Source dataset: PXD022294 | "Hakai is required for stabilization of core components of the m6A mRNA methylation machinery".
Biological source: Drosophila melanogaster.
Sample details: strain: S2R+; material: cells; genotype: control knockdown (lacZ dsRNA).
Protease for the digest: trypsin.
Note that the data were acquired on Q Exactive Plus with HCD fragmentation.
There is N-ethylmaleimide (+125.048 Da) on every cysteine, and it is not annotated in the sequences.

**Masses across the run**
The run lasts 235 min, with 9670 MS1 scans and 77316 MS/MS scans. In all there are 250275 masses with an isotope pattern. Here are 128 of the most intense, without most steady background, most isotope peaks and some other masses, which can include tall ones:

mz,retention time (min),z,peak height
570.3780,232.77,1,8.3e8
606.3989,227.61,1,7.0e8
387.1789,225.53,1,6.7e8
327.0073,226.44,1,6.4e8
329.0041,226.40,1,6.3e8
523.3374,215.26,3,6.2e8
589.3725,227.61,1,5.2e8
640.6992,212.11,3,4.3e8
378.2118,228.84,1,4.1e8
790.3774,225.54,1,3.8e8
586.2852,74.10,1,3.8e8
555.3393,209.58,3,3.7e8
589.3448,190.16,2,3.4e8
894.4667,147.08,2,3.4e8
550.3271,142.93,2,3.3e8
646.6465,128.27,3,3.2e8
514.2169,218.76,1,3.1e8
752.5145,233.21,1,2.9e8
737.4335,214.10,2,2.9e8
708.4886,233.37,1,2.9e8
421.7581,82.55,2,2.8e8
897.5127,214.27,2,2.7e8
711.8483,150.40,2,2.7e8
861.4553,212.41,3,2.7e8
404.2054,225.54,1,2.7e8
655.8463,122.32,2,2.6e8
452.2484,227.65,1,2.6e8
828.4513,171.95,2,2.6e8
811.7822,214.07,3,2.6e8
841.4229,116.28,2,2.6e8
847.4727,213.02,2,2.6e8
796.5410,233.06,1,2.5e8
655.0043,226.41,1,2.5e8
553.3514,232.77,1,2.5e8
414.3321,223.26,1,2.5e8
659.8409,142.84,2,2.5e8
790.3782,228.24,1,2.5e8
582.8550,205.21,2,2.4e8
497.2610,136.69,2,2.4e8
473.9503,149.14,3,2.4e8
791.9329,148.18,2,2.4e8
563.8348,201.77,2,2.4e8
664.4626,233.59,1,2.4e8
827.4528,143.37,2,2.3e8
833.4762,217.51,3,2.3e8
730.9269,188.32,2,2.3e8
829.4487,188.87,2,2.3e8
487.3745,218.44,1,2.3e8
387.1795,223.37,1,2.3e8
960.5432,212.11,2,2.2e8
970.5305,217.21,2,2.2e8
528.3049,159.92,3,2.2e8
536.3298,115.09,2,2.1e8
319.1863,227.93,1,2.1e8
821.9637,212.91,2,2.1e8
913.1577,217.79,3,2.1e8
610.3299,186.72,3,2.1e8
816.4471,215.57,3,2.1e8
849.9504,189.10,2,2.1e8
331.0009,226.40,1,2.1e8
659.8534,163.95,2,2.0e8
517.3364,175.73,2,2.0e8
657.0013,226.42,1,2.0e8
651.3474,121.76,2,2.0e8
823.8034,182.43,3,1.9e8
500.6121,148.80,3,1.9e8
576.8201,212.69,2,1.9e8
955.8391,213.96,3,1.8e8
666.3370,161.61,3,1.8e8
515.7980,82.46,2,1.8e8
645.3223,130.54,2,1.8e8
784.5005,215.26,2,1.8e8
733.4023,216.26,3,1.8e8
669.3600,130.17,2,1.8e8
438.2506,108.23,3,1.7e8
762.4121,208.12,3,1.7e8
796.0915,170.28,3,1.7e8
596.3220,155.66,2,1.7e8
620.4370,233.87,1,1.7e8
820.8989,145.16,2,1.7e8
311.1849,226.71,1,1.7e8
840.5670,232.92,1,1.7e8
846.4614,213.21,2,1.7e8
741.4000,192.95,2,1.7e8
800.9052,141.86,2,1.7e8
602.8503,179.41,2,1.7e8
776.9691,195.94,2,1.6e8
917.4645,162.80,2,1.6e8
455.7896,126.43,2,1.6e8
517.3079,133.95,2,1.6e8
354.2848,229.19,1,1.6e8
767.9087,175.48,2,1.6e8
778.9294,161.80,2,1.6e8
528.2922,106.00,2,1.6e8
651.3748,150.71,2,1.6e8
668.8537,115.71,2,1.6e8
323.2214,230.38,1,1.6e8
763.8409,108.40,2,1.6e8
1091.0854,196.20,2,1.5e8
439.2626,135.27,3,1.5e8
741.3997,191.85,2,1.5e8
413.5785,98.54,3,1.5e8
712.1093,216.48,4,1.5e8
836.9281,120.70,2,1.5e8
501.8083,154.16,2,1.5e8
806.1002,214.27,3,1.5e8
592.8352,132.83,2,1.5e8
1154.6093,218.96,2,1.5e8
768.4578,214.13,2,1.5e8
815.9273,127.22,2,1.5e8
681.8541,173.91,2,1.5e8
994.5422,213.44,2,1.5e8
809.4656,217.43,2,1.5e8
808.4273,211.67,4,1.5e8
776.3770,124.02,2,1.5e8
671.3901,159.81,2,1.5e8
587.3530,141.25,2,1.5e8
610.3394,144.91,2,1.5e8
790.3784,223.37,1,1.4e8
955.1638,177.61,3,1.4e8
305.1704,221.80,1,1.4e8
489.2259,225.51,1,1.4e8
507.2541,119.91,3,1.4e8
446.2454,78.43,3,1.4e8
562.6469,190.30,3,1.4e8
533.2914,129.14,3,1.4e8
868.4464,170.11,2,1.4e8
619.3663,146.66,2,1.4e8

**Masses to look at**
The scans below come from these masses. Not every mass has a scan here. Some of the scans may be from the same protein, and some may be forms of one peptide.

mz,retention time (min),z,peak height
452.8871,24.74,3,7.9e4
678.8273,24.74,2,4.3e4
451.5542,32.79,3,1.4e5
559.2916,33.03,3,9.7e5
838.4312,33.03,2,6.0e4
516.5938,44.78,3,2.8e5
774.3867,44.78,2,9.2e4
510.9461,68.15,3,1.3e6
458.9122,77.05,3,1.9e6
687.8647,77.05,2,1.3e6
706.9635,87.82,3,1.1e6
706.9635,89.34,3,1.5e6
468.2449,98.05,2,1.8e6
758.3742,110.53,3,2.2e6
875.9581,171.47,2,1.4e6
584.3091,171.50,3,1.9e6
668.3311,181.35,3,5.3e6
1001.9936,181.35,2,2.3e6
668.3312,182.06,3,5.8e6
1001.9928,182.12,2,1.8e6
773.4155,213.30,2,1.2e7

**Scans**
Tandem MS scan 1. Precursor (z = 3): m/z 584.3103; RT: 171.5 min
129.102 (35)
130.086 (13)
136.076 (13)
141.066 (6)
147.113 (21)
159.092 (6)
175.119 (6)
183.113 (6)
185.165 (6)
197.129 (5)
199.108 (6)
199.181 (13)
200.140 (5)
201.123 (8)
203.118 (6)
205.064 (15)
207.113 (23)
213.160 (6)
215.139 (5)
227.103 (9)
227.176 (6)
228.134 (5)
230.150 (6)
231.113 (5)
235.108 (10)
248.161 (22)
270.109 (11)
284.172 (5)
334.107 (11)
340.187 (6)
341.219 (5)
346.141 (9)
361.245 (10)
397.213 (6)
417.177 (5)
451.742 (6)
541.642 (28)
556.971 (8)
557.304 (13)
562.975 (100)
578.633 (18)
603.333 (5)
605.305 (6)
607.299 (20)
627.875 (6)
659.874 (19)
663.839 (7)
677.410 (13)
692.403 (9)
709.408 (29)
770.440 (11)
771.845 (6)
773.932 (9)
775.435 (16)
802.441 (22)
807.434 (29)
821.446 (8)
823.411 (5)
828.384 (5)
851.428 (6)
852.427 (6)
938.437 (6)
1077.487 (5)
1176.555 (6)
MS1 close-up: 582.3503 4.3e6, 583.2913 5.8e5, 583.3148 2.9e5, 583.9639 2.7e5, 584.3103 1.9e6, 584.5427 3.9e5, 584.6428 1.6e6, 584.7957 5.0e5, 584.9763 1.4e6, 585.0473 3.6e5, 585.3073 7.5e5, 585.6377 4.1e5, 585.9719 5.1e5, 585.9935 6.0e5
Possible peptides:
1) M(ox)GEVLRDIEAM(ox)IITK	secure
From: DNA repair protein RAD50 (rad50, Q9W252)
Assignments:
147.113,y1
248.161,y2
361.245,y3
692.403,y6
821.446,y7
603.333,y10^2
659.874,y11^2
709.408,y12^2
773.932,y13^2
802.441,y14^2
205.064,b2
334.107,b3
129.102,y1-H2O
130.086,y1-NH3
230.150,y2-H2O
627.875,y11-CH4SO^2
677.410,y12-CH4SO^2
770.440,y14-CH4SO^2
141.066,b2-CH4SO
270.109,b3-CH4SO
562.975,prec-CH4SO^3
578.633,prec-NH3^3

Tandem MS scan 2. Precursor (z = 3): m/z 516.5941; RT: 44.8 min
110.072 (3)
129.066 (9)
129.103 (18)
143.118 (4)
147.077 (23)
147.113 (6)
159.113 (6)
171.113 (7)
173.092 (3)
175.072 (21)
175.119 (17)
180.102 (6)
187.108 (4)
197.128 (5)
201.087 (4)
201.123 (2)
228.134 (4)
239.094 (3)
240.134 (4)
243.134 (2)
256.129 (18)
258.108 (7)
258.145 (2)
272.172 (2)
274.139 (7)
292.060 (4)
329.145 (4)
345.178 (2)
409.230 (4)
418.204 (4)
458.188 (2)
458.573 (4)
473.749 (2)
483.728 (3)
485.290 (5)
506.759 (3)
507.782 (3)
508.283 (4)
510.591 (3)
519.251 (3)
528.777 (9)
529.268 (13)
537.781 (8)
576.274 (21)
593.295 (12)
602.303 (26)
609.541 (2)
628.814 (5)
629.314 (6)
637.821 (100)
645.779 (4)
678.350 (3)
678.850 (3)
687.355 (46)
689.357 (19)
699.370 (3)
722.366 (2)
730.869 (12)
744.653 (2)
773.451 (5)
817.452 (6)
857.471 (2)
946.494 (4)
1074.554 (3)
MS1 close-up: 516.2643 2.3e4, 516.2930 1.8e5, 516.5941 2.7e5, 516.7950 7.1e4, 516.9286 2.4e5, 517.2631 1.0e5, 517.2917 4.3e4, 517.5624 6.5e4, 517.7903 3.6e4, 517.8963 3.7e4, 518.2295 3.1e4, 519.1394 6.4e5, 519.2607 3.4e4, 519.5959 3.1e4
Possible peptides:
1) SSVAEQEKLGTQDR	secure
From: DNA repair protein RAD50 (rad50, Q9W252)
Assignments:
175.119,y1
418.204,y3
519.251,y4
576.274,y5
689.357,y6
817.452,y7
409.230,y7^2
946.494,y8
473.749,y8^2
1074.554,y9
537.781,y9^2
602.303,y10^2
637.821,y11^2
687.355,y12^2
458.573,y12^3
730.869,y13^2
175.072,b2
274.139,b3
345.178,b4
528.777,y9-H2O^2
529.268,y9-NH3^2
593.295,y10-H2O^2
628.814,y11-H2O^2
678.350,y12-H2O^2
256.129,b3-H2O
147.077,a2
510.591,prec-H2O^3
143.118,internal VA-CO
159.113,internal SV-CO
171.113,internal VA
173.092,internal AE-CO
187.108,internal SV
201.087,internal AE
240.134,internal EK-H2O
258.108,internal EQ
258.145,internal EK
329.145,internal AEQ
458.188,internal AEQE
629.314,y11-H2O^2 13C
678.850,y12-H2O^2 13C

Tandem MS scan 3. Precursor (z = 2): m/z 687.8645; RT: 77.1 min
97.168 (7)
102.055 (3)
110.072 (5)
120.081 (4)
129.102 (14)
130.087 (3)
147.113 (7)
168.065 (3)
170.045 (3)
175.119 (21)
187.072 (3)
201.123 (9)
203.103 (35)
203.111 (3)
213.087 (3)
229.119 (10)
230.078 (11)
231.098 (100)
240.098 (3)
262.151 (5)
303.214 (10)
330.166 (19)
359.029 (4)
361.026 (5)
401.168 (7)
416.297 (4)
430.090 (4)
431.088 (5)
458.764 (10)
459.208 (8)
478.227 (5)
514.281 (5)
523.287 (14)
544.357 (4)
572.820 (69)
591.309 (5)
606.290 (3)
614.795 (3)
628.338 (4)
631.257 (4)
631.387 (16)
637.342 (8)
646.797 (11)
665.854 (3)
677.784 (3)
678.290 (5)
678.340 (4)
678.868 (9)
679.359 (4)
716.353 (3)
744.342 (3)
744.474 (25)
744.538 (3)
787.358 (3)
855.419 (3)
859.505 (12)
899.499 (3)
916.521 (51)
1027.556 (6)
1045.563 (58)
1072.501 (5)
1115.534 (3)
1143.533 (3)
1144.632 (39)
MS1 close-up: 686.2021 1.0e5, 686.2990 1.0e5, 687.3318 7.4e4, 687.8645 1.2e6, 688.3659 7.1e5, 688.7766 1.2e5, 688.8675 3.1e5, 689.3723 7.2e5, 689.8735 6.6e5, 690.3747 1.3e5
Possible peptides:
1) TEVEGDLSQIKR	secure
From: DNA repair protein RAD50 (rad50, Q9W252)
Assignments:
175.119,y1
303.214,y2
416.297,y3
544.357,y4
631.387,y5
744.474,y6
859.505,y7
916.521,y8
458.764,y8^2
1045.563,y9
523.287,y9^2
1144.632,y10
572.820,y10^2
637.342,y11^2
231.098,b2
330.166,b3
459.208,b4
631.257,b6
744.342,b7
899.499,y8-NH3
1027.556,y9-H2O
514.281,y9-H2O^2
628.338,y11-H2O^2
213.087,b2-H2O
203.103,a2
187.072,internal EG
201.123,internal LS
229.119,internal EV
401.168,internal VEGD
102.055,E immonium

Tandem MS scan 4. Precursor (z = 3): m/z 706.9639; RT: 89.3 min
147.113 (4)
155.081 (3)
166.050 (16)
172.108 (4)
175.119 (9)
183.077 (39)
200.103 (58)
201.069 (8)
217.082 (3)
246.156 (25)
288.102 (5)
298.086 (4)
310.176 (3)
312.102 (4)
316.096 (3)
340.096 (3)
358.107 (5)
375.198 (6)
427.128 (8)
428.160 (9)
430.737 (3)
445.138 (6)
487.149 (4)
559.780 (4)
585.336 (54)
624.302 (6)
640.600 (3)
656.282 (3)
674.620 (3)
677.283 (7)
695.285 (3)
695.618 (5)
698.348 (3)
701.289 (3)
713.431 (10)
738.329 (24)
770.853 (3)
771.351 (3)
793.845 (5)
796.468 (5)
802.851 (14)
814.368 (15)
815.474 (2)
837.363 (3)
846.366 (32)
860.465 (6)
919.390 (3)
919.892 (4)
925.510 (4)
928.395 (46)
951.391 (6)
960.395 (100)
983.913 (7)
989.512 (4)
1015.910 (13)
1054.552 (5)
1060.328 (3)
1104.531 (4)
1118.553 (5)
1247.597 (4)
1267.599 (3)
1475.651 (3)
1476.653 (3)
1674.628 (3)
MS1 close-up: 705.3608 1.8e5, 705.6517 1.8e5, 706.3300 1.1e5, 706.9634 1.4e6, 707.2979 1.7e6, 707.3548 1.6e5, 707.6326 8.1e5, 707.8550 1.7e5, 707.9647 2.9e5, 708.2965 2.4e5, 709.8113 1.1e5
Possible peptides:
1) AQCSECEEEM(ox)KPIEAR	secure
From: DNA repair protein RAD50 (rad50, Q9W252)
Assignments:
175.119,y1
246.156,y2
375.198,y3
585.336,y5
713.431,y6
860.465,y7
430.737,y7^2
989.512,y8
1118.553,y9
559.780,y9^2
1247.597,y10
624.302,y10^2
1475.651,y11
738.329,y11^2
802.851,y12^2
846.366,y13^2
960.395,y14^2
640.600,y14^3
200.103,b2
428.160,b3
796.468,y7-CH4SO
925.510,y8-CH4SO
1054.552,y9-CH4SO
770.853,y12-CH4SO^2
793.845,y12-H2O^2
814.368,y13-CH4SO^2
837.363,y13-H2O^2
928.395,y14-CH4SO^2
951.391,y14-H2O^2
1015.910,y15-NH3^2
183.077,b2-NH3
172.108,a2
701.289,prec-NH3^3
217.082,internal SE
288.102,internal CS-CO
298.086,internal CS-H2O
316.096,internal CS
340.096,internal EC-H2O
358.107,internal EC
427.128,internal CSE-H2O
445.138,internal CSE
487.149,internal ECE
771.351,y12-CH4SO^2 13C
1476.653,y11 13C

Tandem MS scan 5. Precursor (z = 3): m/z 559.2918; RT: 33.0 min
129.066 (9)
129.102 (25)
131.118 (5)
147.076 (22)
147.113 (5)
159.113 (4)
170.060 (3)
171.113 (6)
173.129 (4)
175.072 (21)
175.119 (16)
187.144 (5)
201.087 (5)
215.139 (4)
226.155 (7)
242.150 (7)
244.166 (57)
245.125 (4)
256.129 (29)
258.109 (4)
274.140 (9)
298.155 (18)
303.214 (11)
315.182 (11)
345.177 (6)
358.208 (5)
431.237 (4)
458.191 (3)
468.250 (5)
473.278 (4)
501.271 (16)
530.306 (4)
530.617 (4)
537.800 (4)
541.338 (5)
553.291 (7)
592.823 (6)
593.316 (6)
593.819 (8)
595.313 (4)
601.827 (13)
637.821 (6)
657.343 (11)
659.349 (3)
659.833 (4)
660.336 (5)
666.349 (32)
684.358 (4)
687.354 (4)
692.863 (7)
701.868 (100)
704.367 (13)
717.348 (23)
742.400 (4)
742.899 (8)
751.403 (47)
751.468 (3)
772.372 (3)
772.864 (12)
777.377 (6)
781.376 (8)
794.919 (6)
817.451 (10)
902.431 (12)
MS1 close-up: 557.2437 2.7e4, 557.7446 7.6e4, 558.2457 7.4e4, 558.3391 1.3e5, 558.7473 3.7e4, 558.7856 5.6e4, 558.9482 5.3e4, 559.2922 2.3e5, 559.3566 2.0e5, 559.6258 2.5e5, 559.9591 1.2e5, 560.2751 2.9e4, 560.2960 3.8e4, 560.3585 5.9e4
Compared with scan 2, the neutral mass is about 128.09 Da heavier. Shared peaks include that scan's b2, b3 and b4. Shifted by that mass, divided by the ion's charge: scan 2's y1 to 303.214 (y2 here), y5 to 704.367 (y6 here), y6 to 817.451 (y7 here), y7^2 to 473.278 (y8^2 here), y8^2 to 537.800 (y9^2 here).
Possible peptides:
1) SSVAEQEKLGTQDRK	secure
From: DNA repair protein RAD50 (rad50, Q9W252)
Assignments:
147.113,y1
303.214,y2
704.367,y6
817.451,y7
473.278,y8^2
537.800,y9^2
601.827,y10^2
666.349,y11^2
701.868,y12^2
468.250,y12^3
751.403,y13^2
501.271,y13^3
794.919,y14^2
175.072,b2
274.140,b3
345.177,b4
129.102,y1-H2O
592.823,y10-H2O^2
593.316,y10-NH3^2
657.343,y11-H2O^2
692.863,y12-H2O^2
742.400,y13-H2O^2
256.129,b3-H2O
147.076,a2
553.291,prec-H2O^3
171.113,internal VA
201.087,internal AE
258.109,internal EQ
458.191,internal AEQE
593.819,y10-NH3^2 13C

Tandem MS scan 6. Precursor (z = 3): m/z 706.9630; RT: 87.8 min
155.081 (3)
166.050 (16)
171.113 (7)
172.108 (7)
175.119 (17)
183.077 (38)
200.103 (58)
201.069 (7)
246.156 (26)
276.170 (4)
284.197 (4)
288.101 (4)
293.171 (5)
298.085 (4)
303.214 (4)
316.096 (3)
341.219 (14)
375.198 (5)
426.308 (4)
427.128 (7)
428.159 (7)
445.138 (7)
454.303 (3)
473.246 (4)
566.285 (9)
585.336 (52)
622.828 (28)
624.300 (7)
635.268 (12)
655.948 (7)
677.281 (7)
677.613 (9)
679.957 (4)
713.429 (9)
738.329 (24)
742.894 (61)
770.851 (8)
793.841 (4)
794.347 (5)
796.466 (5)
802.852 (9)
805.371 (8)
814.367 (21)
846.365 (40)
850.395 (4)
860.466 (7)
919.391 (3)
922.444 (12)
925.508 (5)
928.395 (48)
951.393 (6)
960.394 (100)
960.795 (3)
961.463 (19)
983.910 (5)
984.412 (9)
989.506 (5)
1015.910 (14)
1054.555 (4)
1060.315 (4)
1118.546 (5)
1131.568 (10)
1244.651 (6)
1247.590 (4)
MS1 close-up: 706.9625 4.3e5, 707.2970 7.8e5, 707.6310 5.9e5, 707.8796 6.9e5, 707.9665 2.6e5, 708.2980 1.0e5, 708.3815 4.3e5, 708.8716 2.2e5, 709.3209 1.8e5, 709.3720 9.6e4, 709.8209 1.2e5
Same precursor as scan 4, but 2 min earlier. Recurring here: scan 4's y8, y9, y10, y10^2, y11^2, y12^2, y13^2 and y14^2.
Possible peptides:
1) AQCSECEEEM(ox)KPIEAR	secure
From: DNA repair protein RAD50 (rad50, Q9W252)
Assignments:
175.119,y1
246.156,y2
375.198,y3
585.336,y5
293.171,y5^2
713.429,y6
860.466,y7
989.506,y8
1118.546,y9
1247.590,y10
624.300,y10^2
738.329,y11^2
802.852,y12^2
846.365,y13^2
960.394,y14^2
200.103,b2
428.159,b3
796.466,y7-CH4SO
925.508,y8-CH4SO
1054.555,y9-CH4SO
770.851,y12-CH4SO^2
793.841,y12-H2O^2
814.367,y13-CH4SO^2
928.395,y14-CH4SO^2
951.393,y14-H2O^2
1015.910,y15-NH3^2
183.077,b2-NH3
172.108,a2
288.101,internal CS-CO
298.085,internal CS-H2O
316.096,internal CS
427.128,internal CSE-H2O
445.138,internal CSE
794.347,y12-H2O^2 13C
Probable co-eluting peptide: AVIGIGVEEEDRK (2+, m/z 707.88): b2 171.113, b3 284.197, y2 303.214, b4 341.219, b5 454.303, y6 805.371, y8 961.463, y10 1131.568, y11 1244.651

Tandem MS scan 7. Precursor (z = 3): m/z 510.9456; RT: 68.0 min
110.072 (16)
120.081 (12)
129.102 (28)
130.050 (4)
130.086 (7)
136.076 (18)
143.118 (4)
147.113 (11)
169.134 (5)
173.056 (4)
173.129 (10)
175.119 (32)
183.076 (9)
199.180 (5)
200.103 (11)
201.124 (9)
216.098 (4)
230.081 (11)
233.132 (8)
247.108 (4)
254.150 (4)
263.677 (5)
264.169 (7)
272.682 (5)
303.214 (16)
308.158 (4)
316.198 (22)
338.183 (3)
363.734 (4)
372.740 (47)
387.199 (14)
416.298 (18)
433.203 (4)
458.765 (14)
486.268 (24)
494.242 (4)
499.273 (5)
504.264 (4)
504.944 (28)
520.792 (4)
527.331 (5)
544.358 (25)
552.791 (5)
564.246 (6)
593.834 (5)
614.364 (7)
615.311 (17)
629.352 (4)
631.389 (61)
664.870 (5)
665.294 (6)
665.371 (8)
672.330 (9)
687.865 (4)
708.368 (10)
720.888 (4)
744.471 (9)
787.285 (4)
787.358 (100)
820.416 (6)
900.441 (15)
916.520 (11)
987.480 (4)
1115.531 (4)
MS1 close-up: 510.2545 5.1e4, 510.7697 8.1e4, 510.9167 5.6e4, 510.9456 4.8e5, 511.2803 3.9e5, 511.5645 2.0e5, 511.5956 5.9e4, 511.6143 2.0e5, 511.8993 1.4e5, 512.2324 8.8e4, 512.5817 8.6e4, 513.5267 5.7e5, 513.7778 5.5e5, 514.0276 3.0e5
Compared with scan 3, this peptide measures about 156.10 Da heavier. The peaks in common include that scan's y1, y2, y3, y4, y5, y6, y8 and y8^2. Moved by the same mass: that scan's b2 to 387.199 (b3 here), b3 to 486.268 (b4 here), b4 to 615.311 (b5 here), b6 to 787.358 (b7 here), b7 to 900.441 (b8 here).
Possible peptides:
1) RTEVEGDLSQIKR	secure
From: DNA repair protein RAD50 (rad50, Q9W252)
Assignments:
175.119,y1
303.214,y2
416.298,y3
544.358,y4
272.682,y4^2
631.389,y5
316.198,y5^2
744.471,y6
372.740,y6^2
916.520,y8
458.765,y8^2
687.865,y12^2
387.199,b3
486.268,b4
615.311,b5
308.158,b5^2
672.330,b6
787.358,b7
900.441,b8
987.480,b9
494.242,b9^2
1115.531,b10
527.331,y4-NH3
264.169,y4-NH3^2
614.364,y5-NH3
363.734,y6-H2O^2
504.944,prec-H2O^3
173.056,internal GD
173.129,internal LS-CO
201.124,internal LS
216.098,internal SQ

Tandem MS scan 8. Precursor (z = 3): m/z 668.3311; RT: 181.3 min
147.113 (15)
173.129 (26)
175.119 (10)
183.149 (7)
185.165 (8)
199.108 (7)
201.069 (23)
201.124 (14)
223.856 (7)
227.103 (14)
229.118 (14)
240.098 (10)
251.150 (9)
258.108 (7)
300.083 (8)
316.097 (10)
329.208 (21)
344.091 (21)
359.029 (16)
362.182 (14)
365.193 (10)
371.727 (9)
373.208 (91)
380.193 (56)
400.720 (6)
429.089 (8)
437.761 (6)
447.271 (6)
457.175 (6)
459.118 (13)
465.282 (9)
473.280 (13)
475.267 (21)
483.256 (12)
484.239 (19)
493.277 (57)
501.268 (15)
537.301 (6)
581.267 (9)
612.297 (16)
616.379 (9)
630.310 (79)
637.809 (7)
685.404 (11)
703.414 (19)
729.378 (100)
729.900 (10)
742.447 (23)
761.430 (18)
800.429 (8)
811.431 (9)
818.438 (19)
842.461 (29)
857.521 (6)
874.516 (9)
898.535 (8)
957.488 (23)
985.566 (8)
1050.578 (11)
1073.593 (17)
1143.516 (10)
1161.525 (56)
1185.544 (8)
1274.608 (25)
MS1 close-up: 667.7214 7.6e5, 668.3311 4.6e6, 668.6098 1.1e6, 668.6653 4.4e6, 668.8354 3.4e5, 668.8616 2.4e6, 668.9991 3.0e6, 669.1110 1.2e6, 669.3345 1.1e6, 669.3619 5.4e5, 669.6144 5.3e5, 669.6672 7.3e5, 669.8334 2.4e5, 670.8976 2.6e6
Possible peptides:
1) ELHIPIDCDLVEQPEK	secure
From: DNA repair protein RAD50 (rad50, Q9W252)
Assignments:
147.113,y1
373.208,y3
501.268,y4
630.310,y5
729.378,y6
365.193,y6^2
842.461,y7
957.488,y8
1185.544,y9
380.193,b3
493.277,b4
703.414,b6
818.438,b7
1161.525,b9
581.267,b9^2
1274.608,b10
637.809,b10^2
483.256,y4-H2O
484.239,y4-NH3
612.297,y5-H2O
362.182,b3-H2O
475.267,b4-H2O
685.404,b6-H2O
800.429,b7-H2O
400.720,b7-H2O^2
1143.516,b9-H2O
465.282,a4
199.108,internal PE-CO
201.124,internal ID-CO
227.103,internal PE
229.118,internal ID
240.098,internal EQ-H2O
251.150,internal LH
258.108,internal EQ
316.097,internal DC-CO
344.091,internal DC
457.175,internal IDC
459.118,internal DCD

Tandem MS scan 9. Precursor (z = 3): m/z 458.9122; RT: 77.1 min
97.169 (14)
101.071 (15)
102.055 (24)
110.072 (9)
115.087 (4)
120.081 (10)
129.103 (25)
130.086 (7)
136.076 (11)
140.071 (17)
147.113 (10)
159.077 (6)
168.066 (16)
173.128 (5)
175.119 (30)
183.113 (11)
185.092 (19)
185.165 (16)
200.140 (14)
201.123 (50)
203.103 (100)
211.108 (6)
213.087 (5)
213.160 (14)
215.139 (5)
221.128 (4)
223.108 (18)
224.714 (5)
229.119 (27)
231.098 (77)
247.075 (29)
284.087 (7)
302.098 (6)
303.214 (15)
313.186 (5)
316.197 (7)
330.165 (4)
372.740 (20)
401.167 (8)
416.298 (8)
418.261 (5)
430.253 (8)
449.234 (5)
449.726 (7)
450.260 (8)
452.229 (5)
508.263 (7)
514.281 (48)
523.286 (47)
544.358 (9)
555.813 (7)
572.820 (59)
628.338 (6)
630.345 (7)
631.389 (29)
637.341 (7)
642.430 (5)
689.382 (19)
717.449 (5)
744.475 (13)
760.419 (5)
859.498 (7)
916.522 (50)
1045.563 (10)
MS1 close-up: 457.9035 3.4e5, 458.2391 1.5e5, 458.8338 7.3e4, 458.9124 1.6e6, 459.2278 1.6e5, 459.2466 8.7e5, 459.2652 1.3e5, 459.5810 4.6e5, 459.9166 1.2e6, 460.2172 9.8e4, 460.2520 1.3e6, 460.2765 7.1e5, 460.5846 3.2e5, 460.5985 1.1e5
The same neutral mass as scan 3, in a different charge state and at about the same time. Shared peaks include scan 3's y5, y6, y7, y8, y9, y9^2, y10^2 and y11^2.
Possible peptides:
1) TEVEGDLSQIKR	secure
From: DNA repair protein RAD50 (rad50, Q9W252)
Assignments:
175.119,y1
303.214,y2
416.298,y3
544.358,y4
631.389,y5
316.197,y5^2
744.475,y6
372.740,y6^2
859.498,y7
430.253,y7^2
916.522,y8
1045.563,y9
523.286,y9^2
572.820,y10^2
637.341,y11^2
231.098,b2
330.165,b3
200.140,y3-NH3^2
514.281,y9-H2O^2
628.338,y11-H2O^2
213.087,b2-H2O
203.103,a2
173.128,internal LS-CO
183.113,internal LS-H2O
201.123,internal LS
211.108,internal EV-H2O
229.119,internal EV
284.087,internal EGD-H2O
302.098,internal EGD
401.167,internal VEGD
101.071,Q immonium
102.055,E immonium

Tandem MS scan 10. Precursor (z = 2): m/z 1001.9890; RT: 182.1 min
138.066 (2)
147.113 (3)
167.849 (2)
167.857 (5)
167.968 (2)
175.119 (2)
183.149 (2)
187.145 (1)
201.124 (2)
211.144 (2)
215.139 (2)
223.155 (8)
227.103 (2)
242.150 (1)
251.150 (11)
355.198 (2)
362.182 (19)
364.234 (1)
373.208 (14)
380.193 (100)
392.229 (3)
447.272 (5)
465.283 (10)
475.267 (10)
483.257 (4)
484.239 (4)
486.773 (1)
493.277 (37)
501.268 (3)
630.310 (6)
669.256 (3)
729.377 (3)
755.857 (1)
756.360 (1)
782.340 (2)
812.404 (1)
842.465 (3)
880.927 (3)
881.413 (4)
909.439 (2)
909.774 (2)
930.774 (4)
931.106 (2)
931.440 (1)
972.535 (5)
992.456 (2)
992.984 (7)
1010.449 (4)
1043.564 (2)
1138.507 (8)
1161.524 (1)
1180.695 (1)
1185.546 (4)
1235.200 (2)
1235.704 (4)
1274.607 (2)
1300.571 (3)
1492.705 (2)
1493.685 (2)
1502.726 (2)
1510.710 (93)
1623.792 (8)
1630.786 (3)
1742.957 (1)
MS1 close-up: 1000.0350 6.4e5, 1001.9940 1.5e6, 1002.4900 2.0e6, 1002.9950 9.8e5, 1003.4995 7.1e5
Same neutral mass as scan 8, at another charge. Recurring here: that scan's b10, y1, y3, y4, y5, y6, y7 and y9.
Possible peptides:
1) ELHIPIDCDLVEQPEK	secure
From: DNA repair protein RAD50 (rad50, Q9W252)
Assignments:
147.113,y1
373.208,y3
501.268,y4
630.310,y5
729.377,y6
842.465,y7
1185.546,y9
1300.571,y10
1510.710,y12
755.857,y12^2
1623.792,y13
812.404,y13^2
880.927,y14^2
380.193,b3
493.277,b4
1161.524,b9
1274.607,b10
1502.726,b12
1630.786,b13
355.198,y3-H2O
483.257,y4-H2O
484.239,y4-NH3
1492.705,y12-H2O
1493.685,y12-NH3
362.182,b3-H2O
475.267,b4-H2O
215.139,a2
465.283,a4
992.984,prec-H2O^2
183.149,internal IP-CO
211.144,internal IP
223.155,internal LH-CO
227.103,internal PE
251.150,internal LH
364.234,internal LHI
669.256,internal PIDCD
782.340,internal PIDCDL
756.360,y12^2 13C

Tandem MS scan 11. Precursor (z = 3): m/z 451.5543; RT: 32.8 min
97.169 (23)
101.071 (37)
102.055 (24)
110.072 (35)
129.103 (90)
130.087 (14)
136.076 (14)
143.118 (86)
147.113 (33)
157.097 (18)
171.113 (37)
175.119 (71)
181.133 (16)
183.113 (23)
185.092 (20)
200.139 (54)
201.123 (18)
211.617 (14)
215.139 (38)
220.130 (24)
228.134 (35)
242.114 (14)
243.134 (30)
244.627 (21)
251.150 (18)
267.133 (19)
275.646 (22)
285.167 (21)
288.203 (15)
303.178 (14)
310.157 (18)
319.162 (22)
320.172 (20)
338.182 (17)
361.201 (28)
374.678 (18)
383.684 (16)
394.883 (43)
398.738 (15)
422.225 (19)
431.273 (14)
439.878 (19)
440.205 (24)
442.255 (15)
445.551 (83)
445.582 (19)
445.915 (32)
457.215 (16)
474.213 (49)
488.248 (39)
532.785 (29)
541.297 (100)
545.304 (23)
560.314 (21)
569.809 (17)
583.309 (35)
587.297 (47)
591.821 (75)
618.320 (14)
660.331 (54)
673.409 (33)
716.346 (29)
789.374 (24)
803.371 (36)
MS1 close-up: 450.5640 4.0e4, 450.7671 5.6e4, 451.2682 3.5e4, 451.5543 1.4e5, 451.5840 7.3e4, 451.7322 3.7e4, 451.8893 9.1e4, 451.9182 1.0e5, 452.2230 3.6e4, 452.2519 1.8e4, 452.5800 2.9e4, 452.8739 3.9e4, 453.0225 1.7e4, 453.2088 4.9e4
Possible peptides:
1) QRHQSELACR	secure
From: DNA repair protein RAD50 (rad50, Q9W252)
Assignments:
175.119,y1
474.213,y3
587.297,y4
716.346,y5
803.371,y6
285.167,b2
422.225,b3
211.617,b3^2
275.646,b4^2
319.162,b5^2
383.684,b6^2
457.215,y7-H2O^2
267.133,b4-NH3^2
310.157,b5-H2O^2
374.678,b6-H2O^2
101.071,a1
445.551,prec-H2O^3
102.055,E immonium
110.072,H immonium

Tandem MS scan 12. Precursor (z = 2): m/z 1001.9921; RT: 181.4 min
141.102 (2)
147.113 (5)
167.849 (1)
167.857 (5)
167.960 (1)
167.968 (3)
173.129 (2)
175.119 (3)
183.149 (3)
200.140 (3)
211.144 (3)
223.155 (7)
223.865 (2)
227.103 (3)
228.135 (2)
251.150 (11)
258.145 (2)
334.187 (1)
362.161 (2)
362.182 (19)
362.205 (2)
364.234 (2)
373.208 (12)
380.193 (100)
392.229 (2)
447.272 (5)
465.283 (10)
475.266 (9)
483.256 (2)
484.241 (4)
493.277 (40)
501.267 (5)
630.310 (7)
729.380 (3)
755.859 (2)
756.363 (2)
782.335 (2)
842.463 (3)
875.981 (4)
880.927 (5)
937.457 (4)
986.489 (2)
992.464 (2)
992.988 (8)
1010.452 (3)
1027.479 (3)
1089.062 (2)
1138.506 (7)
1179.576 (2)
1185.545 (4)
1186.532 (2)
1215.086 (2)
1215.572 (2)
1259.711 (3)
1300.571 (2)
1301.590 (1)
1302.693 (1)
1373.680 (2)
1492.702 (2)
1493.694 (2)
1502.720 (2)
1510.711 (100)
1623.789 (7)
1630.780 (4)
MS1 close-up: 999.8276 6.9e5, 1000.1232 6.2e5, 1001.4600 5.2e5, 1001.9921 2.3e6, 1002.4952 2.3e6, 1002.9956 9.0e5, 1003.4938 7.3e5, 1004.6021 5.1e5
Same neutral mass as scan 8, in a different charge state and at about the same time. Shared peaks include that scan's b4, y1, y3, y4, y5, y6, y7 and y9.
Possible peptides:
1) ELHIPIDCDLVEQPEK	secure
From: DNA repair protein RAD50 (rad50, Q9W252)
Assignments:
147.113,y1
373.208,y3
501.267,y4
630.310,y5
729.380,y6
842.463,y7
1185.545,y9
1300.571,y10
1510.711,y12
755.859,y12^2
1623.789,y13
880.927,y14^2
380.193,b3
493.277,b4
1373.680,b11
1502.720,b12
1630.780,b13
258.145,y2-H2O
483.256,y4-H2O
484.241,y4-NH3
1492.702,y12-H2O
1493.694,y12-NH3
362.182,b3-H2O
475.266,b4-H2O
465.283,a4
992.988,prec-H2O^2
183.149,internal IP-CO
211.144,internal IP
223.155,internal LH-CO
227.103,internal PE
251.150,internal LH
364.234,internal LHI
782.335,internal PIDCDL
756.363,y12^2 13C

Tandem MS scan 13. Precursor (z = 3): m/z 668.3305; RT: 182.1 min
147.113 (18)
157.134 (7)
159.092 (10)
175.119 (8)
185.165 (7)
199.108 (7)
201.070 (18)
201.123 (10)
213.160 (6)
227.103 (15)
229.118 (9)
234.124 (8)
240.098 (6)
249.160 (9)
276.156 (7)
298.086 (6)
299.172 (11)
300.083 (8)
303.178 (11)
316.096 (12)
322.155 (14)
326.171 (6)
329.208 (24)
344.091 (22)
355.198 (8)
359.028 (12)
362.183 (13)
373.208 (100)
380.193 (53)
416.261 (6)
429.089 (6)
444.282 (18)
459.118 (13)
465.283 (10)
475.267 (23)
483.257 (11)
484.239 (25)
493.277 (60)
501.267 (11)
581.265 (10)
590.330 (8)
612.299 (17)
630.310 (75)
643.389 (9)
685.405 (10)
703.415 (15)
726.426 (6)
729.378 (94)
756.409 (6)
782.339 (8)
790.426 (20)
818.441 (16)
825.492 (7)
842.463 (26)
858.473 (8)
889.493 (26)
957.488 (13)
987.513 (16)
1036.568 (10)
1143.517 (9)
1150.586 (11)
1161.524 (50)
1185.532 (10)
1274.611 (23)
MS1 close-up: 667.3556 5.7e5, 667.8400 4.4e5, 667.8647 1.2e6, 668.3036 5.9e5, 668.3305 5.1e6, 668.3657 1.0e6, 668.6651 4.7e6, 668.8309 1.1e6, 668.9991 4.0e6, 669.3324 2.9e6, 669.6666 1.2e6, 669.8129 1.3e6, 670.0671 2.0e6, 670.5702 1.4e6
Same neutral mass as scan 12, in a different charge state. Shared peaks include that scan's b3, b4, y1, y3, y4, y5, y6 and y7.
Possible peptides:
1) ELHIPIDCDLVEQPEK	secure
From: DNA repair protein RAD50 (rad50, Q9W252)
Assignments:
147.113,y1
276.156,y2
373.208,y3
501.267,y4
630.310,y5
729.378,y6
842.463,y7
957.488,y8
380.193,b3
493.277,b4
590.330,b5
703.415,b6
818.441,b7
1161.524,b9
581.265,b9^2
1274.611,b10
355.198,y3-H2O
483.257,y4-H2O
484.239,y4-NH3
612.299,y5-H2O
362.183,b3-H2O
475.267,b4-H2O
685.405,b6-H2O
1143.517,b9-H2O
465.283,a4
185.165,internal LV-CO
199.108,internal PE-CO
201.123,internal ID-CO
213.160,internal LV
227.103,internal PE
229.118,internal ID
316.096,internal DC-CO
326.171,internal PID
344.091,internal DC
459.118,internal DCD
782.339,internal PIDCDL
Probable co-eluting peptide: LANFVM(ox)NLLQR (2+, m/z 667.87): y1 175.119, b3 299.172, y2 303.178, y3 416.261, y5 643.389, y6 790.426, y7 889.493, y8 1036.568

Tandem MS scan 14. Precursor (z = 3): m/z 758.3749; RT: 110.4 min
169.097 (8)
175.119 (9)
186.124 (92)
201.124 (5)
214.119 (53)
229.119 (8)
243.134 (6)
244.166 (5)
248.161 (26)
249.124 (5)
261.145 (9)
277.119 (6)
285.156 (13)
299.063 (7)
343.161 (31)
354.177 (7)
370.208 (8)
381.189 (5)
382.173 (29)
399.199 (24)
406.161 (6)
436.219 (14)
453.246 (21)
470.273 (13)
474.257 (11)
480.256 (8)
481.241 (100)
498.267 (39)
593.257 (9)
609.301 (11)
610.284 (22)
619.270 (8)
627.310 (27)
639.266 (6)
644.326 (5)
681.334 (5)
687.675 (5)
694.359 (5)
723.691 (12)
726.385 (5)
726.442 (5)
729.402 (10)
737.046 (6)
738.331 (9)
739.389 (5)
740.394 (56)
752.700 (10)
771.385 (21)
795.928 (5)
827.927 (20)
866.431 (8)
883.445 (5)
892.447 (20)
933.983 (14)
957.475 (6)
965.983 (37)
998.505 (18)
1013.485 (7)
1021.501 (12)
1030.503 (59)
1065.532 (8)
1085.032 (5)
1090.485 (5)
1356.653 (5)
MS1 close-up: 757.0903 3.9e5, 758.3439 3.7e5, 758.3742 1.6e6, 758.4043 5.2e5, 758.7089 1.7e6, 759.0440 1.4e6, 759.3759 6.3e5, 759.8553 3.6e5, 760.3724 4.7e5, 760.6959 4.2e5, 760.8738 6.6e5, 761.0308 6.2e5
Possible peptides:
1) NVEFEIGKYQAQKVEM(ox)DTK	secure
From: DNA repair protein RAD50 (rad50, Q9W252)
Assignments:
248.161,y2
639.266,y5
738.331,y6
866.431,y7
1065.532,y9
1356.653,y11
771.385,y13^2
827.927,y14^2
892.447,y15^2
965.983,y16^2
644.326,y16^3
1030.503,y17^2
214.119,b2
343.161,b3
619.270,b5
1013.485,b17^2
739.389,y13-CH4SO^2
795.928,y14-CH4SO^2
883.445,y15-H2O^2
933.983,y16-CH4SO^2
957.475,y16-NH3^2
998.505,y17-CH4SO^2
1021.501,y17-H2O^2
186.124,a2
737.046,prec-CH4SO^3
752.700,prec-NH3^3
201.124,internal VE-CO
229.119,internal VE
243.134,internal EI
249.124,internal EF-CO
277.119,internal EF
406.161,internal EFE

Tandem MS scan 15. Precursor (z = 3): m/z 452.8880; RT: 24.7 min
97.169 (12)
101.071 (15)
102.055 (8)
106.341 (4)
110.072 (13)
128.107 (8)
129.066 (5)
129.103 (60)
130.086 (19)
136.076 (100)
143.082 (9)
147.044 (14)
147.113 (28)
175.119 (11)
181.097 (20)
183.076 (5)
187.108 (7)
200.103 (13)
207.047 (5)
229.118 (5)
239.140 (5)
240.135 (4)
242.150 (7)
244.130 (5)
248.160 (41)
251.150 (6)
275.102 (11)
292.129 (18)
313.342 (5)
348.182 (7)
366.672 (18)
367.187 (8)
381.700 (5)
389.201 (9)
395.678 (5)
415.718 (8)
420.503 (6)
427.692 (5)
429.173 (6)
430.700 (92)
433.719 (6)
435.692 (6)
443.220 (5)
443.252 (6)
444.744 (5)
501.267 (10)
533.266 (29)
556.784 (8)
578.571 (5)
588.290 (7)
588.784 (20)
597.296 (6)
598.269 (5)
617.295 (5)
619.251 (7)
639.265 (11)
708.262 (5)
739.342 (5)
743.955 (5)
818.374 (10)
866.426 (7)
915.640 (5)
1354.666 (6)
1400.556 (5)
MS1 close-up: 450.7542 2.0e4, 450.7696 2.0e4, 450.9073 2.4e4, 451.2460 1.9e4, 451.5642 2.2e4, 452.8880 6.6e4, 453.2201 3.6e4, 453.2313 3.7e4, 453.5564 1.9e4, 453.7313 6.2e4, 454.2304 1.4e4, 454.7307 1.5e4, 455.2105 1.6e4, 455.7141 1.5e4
Relative to scan 14, the neutral mass is about 916.46 Da lighter. Recurring here: scan 14's y2, y5 and y7.
Possible peptides:
1) YQAQKVEM(ox)DTK	probable
From: DNA repair protein RAD50 (rad50, Q9W252)
Assignments:
147.113,y1
248.160,y2
639.265,y5
866.426,y7
433.719,y7^2
533.266,y9^2
597.296,y10^2
292.129,b2
129.103,y1-H2O
130.086,y1-NH3
501.267,y9-CH4SO^2
588.290,y10-H2O^2
588.784,y10-NH3^2
275.102,b2-NH3
101.071,Q immonium
102.055,E immonium
136.076,Y immonium

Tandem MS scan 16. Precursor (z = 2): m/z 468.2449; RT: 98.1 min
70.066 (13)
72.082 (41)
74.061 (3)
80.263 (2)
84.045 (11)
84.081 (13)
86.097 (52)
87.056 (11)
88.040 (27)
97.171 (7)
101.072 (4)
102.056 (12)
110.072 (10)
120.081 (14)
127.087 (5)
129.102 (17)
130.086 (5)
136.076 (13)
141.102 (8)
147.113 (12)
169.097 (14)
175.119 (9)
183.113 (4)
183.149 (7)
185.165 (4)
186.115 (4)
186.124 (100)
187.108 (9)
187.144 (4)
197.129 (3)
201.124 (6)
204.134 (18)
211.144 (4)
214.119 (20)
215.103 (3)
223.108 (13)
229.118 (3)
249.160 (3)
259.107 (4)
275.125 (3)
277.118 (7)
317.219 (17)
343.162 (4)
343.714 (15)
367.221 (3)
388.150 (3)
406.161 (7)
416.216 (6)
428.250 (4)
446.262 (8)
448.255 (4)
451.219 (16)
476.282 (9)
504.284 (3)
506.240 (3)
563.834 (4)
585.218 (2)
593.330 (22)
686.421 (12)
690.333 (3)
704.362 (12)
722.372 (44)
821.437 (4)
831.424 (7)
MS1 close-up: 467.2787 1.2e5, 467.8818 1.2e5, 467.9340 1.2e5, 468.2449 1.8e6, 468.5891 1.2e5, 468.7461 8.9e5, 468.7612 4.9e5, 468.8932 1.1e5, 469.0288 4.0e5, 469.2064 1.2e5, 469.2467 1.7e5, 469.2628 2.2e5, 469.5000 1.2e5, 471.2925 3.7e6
Possible peptides:
1) NVEFEIGK	secure
From: DNA repair protein RAD50 (rad50, Q9W252)
Assignments:
147.113,y1
204.134,y2
317.219,y3
446.262,y4
593.330,y5
722.372,y6
821.437,y7
214.119,b2
343.162,b3
129.102,y1-H2O
130.086,y1-NH3
187.108,y2-NH3
428.250,y4-H2O
704.362,y6-H2O
87.056,a1
186.124,a2
201.124,internal VE-CO
229.118,internal VE
259.107,internal EF-H2O
277.118,internal EF
388.150,internal EFE-H2O
406.161,internal EFE
72.082,V immonium
84.045,E-H2O immonium
84.081,K-NH3 immonium
86.097,L/I immonium
102.056,E immonium
120.081,F immonium

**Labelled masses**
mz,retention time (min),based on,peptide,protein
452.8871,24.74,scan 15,YQAQKVEM(ox)DTK,rad50
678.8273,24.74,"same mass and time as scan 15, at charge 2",YQAQKVEM(ox)DTK,rad50
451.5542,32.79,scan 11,QRHQSELACR,rad50
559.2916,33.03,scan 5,SSVAEQEKLGTQDRK,rad50
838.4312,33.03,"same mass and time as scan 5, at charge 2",SSVAEQEKLGTQDRK,rad50
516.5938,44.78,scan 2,SSVAEQEKLGTQDR,rad50
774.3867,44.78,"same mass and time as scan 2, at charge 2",SSVAEQEKLGTQDR,rad50
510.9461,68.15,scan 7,RTEVEGDLSQIKR,rad50
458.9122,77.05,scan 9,TEVEGDLSQIKR,rad50
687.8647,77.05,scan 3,TEVEGDLSQIKR,rad50
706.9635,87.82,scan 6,AQCSECEEEM(ox)KPIEAR,rad50
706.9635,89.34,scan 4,AQCSECEEEM(ox)KPIEAR,rad50
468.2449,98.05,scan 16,NVEFEIGK,rad50
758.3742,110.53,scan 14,NVEFEIGKYQAQKVEM(ox)DTK,rad50
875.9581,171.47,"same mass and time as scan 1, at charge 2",M(ox)GEVLRDIEAM(ox)IITK,rad50
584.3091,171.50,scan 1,M(ox)GEVLRDIEAM(ox)IITK,rad50
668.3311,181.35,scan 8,ELHIPIDCDLVEQPEK,rad50
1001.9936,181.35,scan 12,ELHIPIDCDLVEQPEK,rad50
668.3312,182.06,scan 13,ELHIPIDCDLVEQPEK,rad50
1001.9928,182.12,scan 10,ELHIPIDCDLVEQPEK,rad50
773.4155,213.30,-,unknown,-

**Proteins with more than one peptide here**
- Scans 1, 2, 3, 4, 5, 6, 7, 8, 9, 10, 11, 12, 13, 14, 15 and 16: 11 peptides of DNA repair protein RAD50 (rad50, Q9W252). These scans cover residues 246-261, 267-285, 329-356, 362-371 and 384-414 of its 1318 residues.